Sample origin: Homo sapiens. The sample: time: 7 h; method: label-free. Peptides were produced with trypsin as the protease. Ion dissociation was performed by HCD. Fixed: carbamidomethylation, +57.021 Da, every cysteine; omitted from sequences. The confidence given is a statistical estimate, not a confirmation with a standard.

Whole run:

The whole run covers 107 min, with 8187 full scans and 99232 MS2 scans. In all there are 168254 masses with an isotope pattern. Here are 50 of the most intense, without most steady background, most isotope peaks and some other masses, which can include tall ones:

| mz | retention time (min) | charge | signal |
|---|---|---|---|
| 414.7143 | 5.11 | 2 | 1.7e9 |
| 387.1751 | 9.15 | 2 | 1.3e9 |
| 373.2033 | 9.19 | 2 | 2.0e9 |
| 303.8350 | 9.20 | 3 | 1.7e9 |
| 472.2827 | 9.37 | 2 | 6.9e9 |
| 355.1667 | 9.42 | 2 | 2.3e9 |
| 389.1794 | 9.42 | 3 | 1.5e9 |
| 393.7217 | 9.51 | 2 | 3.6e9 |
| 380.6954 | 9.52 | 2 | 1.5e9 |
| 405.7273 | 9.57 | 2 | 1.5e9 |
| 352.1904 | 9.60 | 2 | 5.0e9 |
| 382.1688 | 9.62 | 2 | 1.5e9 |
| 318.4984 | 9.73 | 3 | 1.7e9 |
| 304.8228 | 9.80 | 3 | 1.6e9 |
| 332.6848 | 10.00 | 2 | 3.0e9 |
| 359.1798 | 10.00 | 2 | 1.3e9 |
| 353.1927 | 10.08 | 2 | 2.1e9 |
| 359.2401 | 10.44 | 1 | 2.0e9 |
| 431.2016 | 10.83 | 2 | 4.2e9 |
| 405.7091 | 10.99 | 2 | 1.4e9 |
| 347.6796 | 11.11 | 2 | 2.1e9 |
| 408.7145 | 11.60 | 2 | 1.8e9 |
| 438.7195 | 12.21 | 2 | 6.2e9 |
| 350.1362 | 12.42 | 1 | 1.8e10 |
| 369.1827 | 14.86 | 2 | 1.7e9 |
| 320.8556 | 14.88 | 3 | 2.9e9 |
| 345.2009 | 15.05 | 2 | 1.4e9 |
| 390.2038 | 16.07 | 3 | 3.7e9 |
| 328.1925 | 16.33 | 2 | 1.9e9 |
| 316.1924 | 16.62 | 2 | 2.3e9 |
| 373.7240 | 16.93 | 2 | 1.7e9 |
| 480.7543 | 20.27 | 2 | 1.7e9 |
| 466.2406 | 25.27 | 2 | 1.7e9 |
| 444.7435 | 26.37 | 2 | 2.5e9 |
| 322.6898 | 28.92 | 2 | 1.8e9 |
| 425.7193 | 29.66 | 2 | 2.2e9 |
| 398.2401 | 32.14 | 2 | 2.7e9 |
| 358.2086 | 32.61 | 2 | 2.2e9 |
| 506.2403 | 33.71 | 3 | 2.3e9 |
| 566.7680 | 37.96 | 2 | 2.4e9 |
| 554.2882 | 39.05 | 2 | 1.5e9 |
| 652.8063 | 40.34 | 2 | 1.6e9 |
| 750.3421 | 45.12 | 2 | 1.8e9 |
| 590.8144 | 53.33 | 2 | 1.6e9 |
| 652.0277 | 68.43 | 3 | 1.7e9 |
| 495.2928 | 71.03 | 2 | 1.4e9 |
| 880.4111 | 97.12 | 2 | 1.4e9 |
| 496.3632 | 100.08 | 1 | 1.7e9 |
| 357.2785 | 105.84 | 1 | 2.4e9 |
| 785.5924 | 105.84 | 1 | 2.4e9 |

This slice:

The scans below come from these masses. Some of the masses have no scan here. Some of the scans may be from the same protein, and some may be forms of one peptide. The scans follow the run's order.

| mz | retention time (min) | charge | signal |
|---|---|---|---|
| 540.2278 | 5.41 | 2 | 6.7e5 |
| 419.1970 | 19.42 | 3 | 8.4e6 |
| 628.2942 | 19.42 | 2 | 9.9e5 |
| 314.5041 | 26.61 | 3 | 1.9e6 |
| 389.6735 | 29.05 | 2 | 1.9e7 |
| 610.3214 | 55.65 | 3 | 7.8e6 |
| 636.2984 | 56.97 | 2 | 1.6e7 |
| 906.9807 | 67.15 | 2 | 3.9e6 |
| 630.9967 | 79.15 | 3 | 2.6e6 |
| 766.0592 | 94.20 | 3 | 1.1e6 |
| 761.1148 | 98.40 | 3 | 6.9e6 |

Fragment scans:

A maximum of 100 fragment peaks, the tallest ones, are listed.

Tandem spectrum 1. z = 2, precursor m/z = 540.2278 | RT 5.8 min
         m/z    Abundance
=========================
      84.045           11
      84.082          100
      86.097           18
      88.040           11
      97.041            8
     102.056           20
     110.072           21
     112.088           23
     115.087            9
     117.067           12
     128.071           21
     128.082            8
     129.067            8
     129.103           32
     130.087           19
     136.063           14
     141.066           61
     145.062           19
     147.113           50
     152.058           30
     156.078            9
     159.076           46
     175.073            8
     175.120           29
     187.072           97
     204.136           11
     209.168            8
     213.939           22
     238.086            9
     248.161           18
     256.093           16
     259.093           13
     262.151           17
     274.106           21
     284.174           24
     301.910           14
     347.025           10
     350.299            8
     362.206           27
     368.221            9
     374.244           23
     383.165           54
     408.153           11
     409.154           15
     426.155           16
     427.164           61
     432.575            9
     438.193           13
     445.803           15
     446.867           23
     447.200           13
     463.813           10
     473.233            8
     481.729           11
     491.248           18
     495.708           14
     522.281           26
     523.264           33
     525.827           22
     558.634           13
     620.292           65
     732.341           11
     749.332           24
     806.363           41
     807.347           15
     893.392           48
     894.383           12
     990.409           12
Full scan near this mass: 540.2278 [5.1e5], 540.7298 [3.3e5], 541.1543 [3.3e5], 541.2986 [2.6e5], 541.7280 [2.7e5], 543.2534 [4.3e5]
What it could be:
1. ADSGEEENTK	high, 99%
From: Protein PBDC1 (PBDC1, Q9BVG4)
Fragment assignments: 84.082 [K-NH3 immonium], 187.072 [b2], 620.292 [y5], 147.113 [y1], 893.392 [y8], 159.076 [a2], 806.363 [y7], 129.103 [y1-H2O], 362.206 [y3], 749.332 [y6], 274.106 [b3], 102.056 [E immonium], 130.087 [y1-NH3], 491.248 [y4], 248.161 [y2], 256.093 [b3-H2O], 495.708 [y9-H2O++], 438.193 [y8-H2O++], 447.200 [y8++], 990.409 [y9-H2O], 88.040 [D immonium], 84.045 [E-H2O immonium], 473.233 [y4-H2O]

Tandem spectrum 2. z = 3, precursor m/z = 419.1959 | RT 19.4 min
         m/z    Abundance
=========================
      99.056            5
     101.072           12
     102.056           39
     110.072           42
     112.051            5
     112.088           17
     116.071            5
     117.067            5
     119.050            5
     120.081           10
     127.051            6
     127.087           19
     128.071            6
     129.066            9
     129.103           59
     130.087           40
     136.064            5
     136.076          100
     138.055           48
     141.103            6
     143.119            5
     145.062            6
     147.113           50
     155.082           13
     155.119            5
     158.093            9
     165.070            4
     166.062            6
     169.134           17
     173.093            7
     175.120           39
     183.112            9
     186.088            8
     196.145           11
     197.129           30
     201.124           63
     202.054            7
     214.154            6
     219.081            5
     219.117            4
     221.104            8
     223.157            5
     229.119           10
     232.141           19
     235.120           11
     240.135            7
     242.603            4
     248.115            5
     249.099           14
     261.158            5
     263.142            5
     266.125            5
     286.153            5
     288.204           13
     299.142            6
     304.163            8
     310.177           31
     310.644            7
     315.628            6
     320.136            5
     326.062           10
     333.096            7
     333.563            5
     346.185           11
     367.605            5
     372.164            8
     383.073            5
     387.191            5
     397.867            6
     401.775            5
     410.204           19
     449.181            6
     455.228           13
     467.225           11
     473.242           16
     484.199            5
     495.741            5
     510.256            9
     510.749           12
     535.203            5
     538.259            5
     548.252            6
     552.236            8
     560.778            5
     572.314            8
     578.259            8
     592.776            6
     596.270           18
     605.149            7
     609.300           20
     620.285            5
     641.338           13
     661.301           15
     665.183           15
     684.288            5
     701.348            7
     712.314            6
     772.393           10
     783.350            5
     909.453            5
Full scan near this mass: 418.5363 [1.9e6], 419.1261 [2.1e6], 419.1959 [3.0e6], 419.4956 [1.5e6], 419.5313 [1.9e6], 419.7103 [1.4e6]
What it could be:
1. AM[Oxidation]QHAEVYYK	high, 99%
From: Protein PBDC1 (PBDC1, Q9BVG4)
Fragment assignments: 136.076 [Y immonium], 129.103 [y1-H2O], 147.113 [y1], 110.072 [H immonium], 130.087 [y1-NH3], 102.056 [E immonium], 310.177 [y2], 473.242 [y3], 155.082 [b2-CH4SO], 455.228 [y7++], 101.072 [Q immonium], 510.749 [y8-NH3++], 772.393 [y6], 510.256 [y8-H2O++], 572.314 [y4], 701.348 [y5], 592.776 [y9++], 397.867 [prec-CH4SO+++], 684.288 [b6], 783.350 [b7], 484.199 [b4], 560.778 [y9-CH4SO++], 219.081 [b2], 620.285 [b6-CH4SO], 909.453 [y7], 242.603 [b4++]

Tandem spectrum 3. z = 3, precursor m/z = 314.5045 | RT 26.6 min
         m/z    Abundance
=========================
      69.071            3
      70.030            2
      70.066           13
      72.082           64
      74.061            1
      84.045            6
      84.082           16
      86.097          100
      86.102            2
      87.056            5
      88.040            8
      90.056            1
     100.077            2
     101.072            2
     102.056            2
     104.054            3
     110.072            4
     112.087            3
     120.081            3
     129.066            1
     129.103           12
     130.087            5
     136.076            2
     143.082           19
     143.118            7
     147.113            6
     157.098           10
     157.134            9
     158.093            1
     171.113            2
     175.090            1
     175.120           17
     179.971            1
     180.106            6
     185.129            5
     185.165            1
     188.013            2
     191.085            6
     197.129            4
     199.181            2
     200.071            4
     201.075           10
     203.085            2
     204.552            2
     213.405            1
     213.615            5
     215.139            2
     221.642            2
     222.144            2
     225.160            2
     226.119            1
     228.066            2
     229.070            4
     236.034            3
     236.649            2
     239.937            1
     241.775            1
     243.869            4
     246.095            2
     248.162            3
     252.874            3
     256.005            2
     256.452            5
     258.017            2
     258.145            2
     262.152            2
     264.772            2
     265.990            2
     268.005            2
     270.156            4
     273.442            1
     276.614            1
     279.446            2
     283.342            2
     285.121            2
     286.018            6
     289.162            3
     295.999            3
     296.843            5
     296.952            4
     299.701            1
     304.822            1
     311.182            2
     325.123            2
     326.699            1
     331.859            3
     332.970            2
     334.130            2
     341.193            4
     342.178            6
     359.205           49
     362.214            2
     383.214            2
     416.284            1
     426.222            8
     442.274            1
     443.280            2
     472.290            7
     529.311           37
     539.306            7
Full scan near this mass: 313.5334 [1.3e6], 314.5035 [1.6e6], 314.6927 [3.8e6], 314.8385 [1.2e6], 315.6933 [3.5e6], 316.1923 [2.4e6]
What it could be:
1. SMALIHNR	medium, 80%
2. other	very low, 20%
From: DNA replication licensing factor MCM4 (MCM4, P33991), if the peptide is right
Fragment assignments: 86.097 [L/I immonium], 175.120 [y1], 426.222 [y3], 539.306 [y4], 191.085 [a2], 87.056 [N immonium], 213.615 [y3++], 270.156 [y4++], 110.072 [H immonium], 112.087 [R-NH3 immonium], 289.162 [y2], 104.054 [M immonium], 362.214 [y6++], 158.093 [y1-NH3], 326.699 [y5++]

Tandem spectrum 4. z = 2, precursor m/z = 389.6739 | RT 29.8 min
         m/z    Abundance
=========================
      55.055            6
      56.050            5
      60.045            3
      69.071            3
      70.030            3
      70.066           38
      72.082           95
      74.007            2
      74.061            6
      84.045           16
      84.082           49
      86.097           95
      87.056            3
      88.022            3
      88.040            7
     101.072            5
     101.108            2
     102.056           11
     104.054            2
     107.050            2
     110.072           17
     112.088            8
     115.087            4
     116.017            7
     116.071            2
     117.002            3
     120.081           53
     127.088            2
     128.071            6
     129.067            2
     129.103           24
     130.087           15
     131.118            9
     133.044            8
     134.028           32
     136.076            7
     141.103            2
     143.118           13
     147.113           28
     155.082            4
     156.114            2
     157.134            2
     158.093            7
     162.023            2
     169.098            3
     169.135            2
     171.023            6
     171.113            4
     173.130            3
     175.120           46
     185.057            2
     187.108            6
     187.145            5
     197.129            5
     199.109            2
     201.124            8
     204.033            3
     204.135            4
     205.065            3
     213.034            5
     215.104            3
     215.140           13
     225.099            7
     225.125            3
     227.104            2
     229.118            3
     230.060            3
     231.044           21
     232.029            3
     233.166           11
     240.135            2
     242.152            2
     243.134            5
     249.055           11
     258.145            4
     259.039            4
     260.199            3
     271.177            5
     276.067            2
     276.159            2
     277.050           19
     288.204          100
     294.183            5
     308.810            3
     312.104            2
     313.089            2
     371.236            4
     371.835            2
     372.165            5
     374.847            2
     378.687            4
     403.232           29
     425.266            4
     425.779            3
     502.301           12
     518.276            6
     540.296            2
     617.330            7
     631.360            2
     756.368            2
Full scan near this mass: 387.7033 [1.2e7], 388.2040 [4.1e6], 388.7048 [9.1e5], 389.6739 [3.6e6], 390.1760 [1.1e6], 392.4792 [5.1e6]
What it could be: no reliable match

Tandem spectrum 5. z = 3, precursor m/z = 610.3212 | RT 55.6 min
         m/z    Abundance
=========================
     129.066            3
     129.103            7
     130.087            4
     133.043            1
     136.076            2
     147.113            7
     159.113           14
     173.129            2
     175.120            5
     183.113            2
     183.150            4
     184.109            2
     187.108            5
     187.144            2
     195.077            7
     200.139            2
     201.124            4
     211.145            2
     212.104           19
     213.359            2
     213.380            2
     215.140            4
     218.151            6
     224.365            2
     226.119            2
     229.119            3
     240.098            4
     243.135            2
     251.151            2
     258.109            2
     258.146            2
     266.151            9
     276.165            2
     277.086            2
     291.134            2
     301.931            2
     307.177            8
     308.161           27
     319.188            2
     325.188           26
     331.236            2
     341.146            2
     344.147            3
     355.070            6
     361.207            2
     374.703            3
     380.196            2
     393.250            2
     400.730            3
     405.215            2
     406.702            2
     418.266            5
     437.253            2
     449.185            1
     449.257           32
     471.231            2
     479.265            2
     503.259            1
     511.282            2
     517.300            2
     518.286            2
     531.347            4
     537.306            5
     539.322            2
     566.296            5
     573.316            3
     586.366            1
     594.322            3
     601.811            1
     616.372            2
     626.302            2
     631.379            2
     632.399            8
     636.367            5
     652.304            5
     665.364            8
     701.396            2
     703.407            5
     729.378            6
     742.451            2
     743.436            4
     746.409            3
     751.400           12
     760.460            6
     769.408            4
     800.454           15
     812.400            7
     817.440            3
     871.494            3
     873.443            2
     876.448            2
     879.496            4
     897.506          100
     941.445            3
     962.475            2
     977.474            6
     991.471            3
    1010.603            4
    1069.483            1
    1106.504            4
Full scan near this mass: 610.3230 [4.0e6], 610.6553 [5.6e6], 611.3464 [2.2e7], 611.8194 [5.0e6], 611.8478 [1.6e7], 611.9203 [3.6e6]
What it could be:
1. SVLHEVM[Oxidation]EQQTLSIAK	high, 99%
From: DNA replication licensing factor MCM4 (MCM4, P33991)
Fragment assignments: 159.113 [a2], 632.399 [y6], 665.364 [b6], 147.113 [y1], 129.103 [y1-H2O], 812.400 [b7], 218.151 [y2], 760.460 [y7], 418.266 [y4], 187.108 [b2], 566.296 [b5], 130.087 [y1-NH3], 743.436 [y7-NH3], 201.124 [y2-NH3], 531.347 [y5], 941.445 [b8], 871.494 [y8-NH3], 437.253 [b4], 406.702 [b7++], 331.236 [y3], 742.451 [y7-H2O], 200.139 [y2-H2O], 471.231 [b8++]
Another precursor seems to contribute: LECADLLETR/2 at m/z 610.30, with 175.120 [y1], 243.135 [b2], 631.379 [y5], 746.409 [y6], 817.440 [y7], 977.474 [y8]

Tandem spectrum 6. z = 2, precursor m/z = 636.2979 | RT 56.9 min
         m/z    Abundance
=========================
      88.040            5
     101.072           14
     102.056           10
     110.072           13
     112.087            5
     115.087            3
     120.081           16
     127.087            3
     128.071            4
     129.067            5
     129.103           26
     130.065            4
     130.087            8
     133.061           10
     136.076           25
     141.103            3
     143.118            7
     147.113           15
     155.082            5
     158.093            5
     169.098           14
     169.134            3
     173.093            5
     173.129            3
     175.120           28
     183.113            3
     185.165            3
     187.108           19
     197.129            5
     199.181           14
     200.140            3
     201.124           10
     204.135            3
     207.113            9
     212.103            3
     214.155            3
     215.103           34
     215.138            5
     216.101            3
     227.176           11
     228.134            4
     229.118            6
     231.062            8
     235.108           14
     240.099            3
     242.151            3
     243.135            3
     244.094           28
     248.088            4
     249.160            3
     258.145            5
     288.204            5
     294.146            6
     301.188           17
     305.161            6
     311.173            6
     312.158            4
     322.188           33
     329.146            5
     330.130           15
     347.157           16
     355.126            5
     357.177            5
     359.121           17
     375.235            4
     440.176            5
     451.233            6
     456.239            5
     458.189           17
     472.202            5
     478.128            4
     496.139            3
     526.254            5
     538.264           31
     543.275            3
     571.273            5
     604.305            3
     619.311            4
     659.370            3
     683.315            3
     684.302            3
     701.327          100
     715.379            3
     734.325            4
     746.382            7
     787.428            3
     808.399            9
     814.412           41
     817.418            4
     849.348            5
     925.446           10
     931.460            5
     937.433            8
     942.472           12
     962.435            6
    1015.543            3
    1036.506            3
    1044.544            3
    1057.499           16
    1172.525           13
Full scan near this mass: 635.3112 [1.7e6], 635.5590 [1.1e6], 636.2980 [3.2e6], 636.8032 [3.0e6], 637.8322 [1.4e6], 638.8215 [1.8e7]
What it could be:
1. VDDQIYSEFR	high, 99%
From: Protein PBDC1 (PBDC1, Q9BVG4)
Fragment assignments: 701.327 [y5], 814.412 [y6], 215.103 [b2], 322.188 [y2], 538.264 [y4], 244.094 [internal DQ], 175.120 [y1], 136.076 [Y immonium], 187.108 [a2], 359.121 [internal DDQ], 458.189 [b4], 1057.499 [y8], 120.081 [F immonium], 330.130 [b3], 101.072 [Q immonium], 1172.525 [y9], 942.472 [y7], 925.446 [y7-NH3], 102.056 [E immonium], 231.062 [internal DD], 451.233 [y3], 305.161 [y2-NH3], 571.273 [b5], 472.202 [internal DDQI], 357.177 [internal DQI], 112.087 [R-NH3 immonium], 158.093 [y1-NH3], 440.176 [b4-H2O], 88.040 [D immonium], 214.155 [internal QI-CO], 684.302 [y5-NH3], 242.151 [internal QI], 683.315 [y5-H2O]
Another precursor seems to contribute: ILLNAGAEINSR/2 at m/z 635.86, with 227.176 [b2], 746.382 [y7], 817.418 [y8], 931.460 [y9], 1044.544 [y10]

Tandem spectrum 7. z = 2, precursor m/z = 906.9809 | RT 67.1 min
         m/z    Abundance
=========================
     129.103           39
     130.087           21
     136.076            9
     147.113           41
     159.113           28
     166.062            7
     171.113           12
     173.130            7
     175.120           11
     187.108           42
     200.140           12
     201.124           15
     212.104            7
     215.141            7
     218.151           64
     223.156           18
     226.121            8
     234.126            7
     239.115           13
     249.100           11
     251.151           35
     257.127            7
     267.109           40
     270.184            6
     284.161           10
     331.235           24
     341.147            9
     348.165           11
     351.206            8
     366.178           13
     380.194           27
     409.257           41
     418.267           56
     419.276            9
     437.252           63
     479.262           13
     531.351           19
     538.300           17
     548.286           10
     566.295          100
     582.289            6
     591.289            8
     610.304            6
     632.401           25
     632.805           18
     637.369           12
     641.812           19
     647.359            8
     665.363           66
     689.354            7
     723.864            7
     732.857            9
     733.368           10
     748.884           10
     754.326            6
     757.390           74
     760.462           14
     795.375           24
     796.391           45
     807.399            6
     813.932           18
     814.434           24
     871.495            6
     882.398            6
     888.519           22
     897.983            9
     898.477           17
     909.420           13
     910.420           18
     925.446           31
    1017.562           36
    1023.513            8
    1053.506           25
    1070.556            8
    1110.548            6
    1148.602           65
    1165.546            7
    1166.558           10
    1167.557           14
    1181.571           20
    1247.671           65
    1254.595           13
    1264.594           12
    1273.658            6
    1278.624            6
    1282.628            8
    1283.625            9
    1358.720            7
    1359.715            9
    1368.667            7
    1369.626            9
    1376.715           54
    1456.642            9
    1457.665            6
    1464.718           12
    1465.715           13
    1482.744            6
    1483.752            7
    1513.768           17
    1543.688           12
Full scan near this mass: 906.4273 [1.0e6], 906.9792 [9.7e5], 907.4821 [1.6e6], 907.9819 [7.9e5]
Relative to scan 5, this peptide measures about 15.99 Da lighter. Recurring here: scan 5's b6, y1, y2, y3, y4, y5, y6 and y7. Moved by the same mass: that scan's b8 to 925.446.
What it could be:
1. SVLHEVMEQQTLSIAK	high, 99%
From: DNA replication licensing factor MCM4 (MCM4, P33991)
Fragment assignments: 566.295 [b5], 757.390 [y13++], 665.363 [b6], 1148.602 [y10], 1247.671 [y11], 218.151 [y2], 437.252 [b4], 418.267 [y4], 1376.715 [y12], 187.108 [b2], 409.257 [a4], 147.113 [y1], 267.109 [internal HE], 129.103 [y1-H2O], 1017.562 [y9], 251.151 [internal LH], 925.446 [b8], 159.113 [a2], 380.194 [internal LHE], 632.401 [y6], 1053.506 [b9], 331.235 [y3], 814.434 [y14++ 13C], 888.519 [y8], 130.087 [y1-NH3], 1181.571 [b10], 531.351 [y5], 641.812 [b11++], 632.805 [b11-H2O++], 813.932 [y14++], 223.156 [internal LH-CO], 1513.768 [y13], 538.300 [a5], 898.477 [prec-NH3++], 201.124 [y2-NH3], 760.462 [y7], 479.262 [internal VLHE], 1465.715 [b13-NH3], 239.115 [internal HE-CO], 366.178 [internal HEV], 637.369 [a6], 200.140 [y2-H2O], 1264.594 [b11-H2O], 1464.718 [b13-H2O], 249.100 [internal HE-H2O], 348.165 [internal HEV-H2O], 548.286 [b5-H2O], 748.884 [y13-NH3++], 897.983 [prec-H2O++], 732.857 [b13-H2O++], 591.289 [b10++], 647.359 [b6-H2O], 689.354 [b12-H2O++], 257.127 [internal QQ], 215.141 [internal TL], 871.495 [y8-NH3]

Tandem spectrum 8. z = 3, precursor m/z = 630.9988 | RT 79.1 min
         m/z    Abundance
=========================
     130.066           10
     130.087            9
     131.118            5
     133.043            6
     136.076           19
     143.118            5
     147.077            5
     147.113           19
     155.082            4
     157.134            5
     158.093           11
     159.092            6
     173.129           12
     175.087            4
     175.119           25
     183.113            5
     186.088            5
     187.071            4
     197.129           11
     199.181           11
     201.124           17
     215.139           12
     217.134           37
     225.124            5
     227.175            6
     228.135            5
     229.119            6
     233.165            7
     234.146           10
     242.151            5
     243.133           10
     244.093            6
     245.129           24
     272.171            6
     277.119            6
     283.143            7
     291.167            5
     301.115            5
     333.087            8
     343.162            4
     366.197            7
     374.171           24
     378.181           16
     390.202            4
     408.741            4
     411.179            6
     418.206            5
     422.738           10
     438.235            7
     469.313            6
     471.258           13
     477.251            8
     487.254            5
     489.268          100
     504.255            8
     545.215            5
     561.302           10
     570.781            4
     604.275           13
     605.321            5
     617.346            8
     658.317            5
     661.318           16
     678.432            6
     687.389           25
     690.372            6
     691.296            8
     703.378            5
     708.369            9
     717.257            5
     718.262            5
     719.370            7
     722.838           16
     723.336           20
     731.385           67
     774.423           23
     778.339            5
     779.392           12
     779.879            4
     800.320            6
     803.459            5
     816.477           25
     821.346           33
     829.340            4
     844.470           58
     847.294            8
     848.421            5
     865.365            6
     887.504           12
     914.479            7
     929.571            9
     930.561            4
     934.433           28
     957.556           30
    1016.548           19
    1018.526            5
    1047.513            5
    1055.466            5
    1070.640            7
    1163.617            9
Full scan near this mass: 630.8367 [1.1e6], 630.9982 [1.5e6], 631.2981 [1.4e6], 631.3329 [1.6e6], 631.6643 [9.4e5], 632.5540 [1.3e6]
What it could be:
1. FRAEINILLCGDPGTSK	high, 99%
From: DNA replication licensing factor MCM4 (MCM4, P33991)
Fragment assignments: 489.268 [y5], 731.385 [b6], 844.470 [b7], 821.346 [y8], 957.556 [b8], 934.433 [y9], 816.477 [a7], 147.113 [y1], 661.318 [y7], 471.258 [y5-H2O], 234.146 [y2], 422.738 [b7++], 130.087 [y1-NH3], 504.255 [b4], 333.087 [internal CGD], 617.346 [b5], 366.197 [b6++], 1070.640 [b9], 159.092 [y3-H2O++], 133.043 [C(cam) immonium], 411.179 [y8++], 1047.513 [y10], 343.162 [internal PGTS]

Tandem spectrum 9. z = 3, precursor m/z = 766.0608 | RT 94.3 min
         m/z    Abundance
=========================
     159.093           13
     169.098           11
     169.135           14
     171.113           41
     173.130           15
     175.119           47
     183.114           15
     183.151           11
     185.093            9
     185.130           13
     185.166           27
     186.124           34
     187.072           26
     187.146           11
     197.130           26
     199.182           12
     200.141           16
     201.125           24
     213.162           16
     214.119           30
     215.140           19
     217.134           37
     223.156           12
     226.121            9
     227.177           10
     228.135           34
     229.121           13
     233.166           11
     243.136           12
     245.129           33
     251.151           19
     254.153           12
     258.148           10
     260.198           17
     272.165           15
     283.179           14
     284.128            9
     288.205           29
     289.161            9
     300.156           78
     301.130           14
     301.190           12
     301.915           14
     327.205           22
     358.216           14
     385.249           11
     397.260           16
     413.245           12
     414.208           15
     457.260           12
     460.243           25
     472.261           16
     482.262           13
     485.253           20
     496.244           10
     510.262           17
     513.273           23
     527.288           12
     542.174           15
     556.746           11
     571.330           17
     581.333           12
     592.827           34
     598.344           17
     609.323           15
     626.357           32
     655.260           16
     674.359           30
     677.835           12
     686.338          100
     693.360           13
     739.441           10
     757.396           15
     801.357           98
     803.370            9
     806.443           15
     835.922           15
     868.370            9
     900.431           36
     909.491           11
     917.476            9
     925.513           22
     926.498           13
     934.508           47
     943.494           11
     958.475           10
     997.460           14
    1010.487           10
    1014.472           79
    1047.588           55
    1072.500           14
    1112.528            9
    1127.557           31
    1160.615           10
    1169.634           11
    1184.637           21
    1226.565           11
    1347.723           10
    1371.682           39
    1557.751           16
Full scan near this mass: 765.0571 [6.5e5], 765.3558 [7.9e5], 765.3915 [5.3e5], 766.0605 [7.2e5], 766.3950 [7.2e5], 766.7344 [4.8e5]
What it could be:
1. LGEINVIGEPFLNVN[Deamidated]CEHIK	high, 99%
From: DNA replication licensing factor MCM4 (MCM4, P33991)
Fragment assignments: 686.338 [y5], 801.357 [y6], 1014.472 [y8], 300.156 [b3], 171.113 [b2], 1371.682 [y11], 900.431 [y7], 626.357 [b6], 1127.557 [y9], 925.513 [b9], 327.205 [internal INV], 571.330 [internal PFLNV], 510.262 [b5-NH3], 260.198 [y2], 397.260 [y3], 472.261 [internal PFLN], 1557.751 [y13], 542.174 [internal N[Deamidated]CEH], 835.922 [y14++], 272.165 [a3], 609.323 [b6-NH3], 358.216 [internal PFL], 997.460 [y8-NH3], 527.288 [b5], 677.835 [y11-NH3++], 413.245 [b4], 385.249 [a4], 1169.634 [b11], 739.441 [b7], 1010.487 [b18-NH3++], 284.128 [internal GEP]

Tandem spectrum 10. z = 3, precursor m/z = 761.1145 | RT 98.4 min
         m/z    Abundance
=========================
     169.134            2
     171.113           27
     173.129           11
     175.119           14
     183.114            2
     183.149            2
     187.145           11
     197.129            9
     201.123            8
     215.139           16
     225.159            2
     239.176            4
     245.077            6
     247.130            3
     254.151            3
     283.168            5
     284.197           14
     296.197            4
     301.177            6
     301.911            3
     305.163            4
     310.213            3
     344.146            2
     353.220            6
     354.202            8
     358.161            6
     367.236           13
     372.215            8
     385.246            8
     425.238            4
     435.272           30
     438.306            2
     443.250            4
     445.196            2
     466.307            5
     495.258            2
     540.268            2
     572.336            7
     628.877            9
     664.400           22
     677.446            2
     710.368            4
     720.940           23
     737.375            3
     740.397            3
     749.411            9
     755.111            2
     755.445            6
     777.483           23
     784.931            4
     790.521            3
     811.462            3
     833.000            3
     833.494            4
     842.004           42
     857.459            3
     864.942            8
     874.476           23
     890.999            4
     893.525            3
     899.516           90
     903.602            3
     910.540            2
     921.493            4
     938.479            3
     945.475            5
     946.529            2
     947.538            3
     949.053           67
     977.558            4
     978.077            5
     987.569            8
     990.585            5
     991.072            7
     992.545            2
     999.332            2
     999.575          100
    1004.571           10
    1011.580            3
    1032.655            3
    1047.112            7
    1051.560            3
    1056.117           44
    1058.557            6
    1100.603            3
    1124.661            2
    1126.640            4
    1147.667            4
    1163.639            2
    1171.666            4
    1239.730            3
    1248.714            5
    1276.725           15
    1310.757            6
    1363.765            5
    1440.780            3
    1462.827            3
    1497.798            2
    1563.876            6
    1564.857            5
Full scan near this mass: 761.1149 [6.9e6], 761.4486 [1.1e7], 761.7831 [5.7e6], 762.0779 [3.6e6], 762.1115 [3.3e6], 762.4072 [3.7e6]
What it could be:
1. GILTVDELLAIRIPLNDLFR	high, 99%
From: Lysosome-associated membrane glycoprotein 2 (LAMP2, P13473)
Fragment assignments: 999.575 [y17++], 899.516 [y15++], 949.053 [y16++], 1056.117 [y18++], 842.004 [y14++], 435.272 [y3], 171.113 [b2], 777.483 [y13++], 874.476 [y7], 720.940 [y12++], 664.400 [y11++], 215.139 [internal LT], 284.197 [b3], 175.119 [y1], 367.236 [b4-H2O], 173.129 [internal TV-CO], 187.145 [internal LT-CO], 197.129 [internal LT-H2O], 628.877 [y10++], 201.123 [internal TV], 987.569 [y8], 385.246 [b4], 572.336 [y9++], 1047.112 [y18-H2O++], 1310.757 [y11-NH3], 245.077 [internal DE], 755.445 [prec-NH3+++], 358.161 [internal DEL], 466.307 [b5-H2O], 833.494 [y14-NH3++], 305.163 [y2-NH3], 1126.640 [y9-NH3], 890.999 [y15-NH3++], 710.368 [b7-H2O], 1239.730 [y10-NH3], 833.000 [y14-H2O++], 857.459 [y7-NH3], 445.196 [internal TVDE], 755.111 [prec-H2O+++], 344.146 [internal VDE], 183.114 [internal TV-H2O]

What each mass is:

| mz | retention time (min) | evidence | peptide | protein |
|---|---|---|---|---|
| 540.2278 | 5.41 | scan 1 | ADSGEEENTK | PBDC1 |
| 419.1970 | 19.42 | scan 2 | AM[Oxidation]QHAEVYYK | PBDC1 |
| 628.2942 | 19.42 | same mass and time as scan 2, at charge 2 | AM[Oxidation]QHAEVYYK | PBDC1 |
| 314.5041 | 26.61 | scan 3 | SMALIHNR (uncertain) | MCM4, if the peptide is right |
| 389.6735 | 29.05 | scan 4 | unassigned | - |
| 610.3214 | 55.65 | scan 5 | SVLHEVM[Oxidation]EQQTLSIAK | MCM4 |
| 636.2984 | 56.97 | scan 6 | VDDQIYSEFR | PBDC1 |
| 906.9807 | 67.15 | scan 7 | SVLHEVMEQQTLSIAK | MCM4 |
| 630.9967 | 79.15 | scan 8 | FRAEINILLCGDPGTSK | MCM4 |
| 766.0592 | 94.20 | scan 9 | LGEINVIGEPFLNVN[Deamidated]CEHIK | MCM4 |
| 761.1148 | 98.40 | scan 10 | GILTVDELLAIRIPLNDLFR | LAMP2 |

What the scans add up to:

- Scans 1, 2 and 6: 3 peptides of Protein PBDC1 (PBDC1, Q9BVG4). These scans cover residues 43-52, 67-76 and 179-188 of its 233 residues.
- Scans 5, 7, 8 and 9: 3 peptides of DNA replication licensing factor MCM4 (MCM4, P33991). These scans cover residues 197-216, 500-516 and 585-600 of its 863 residues. Scan 3 may belong here too.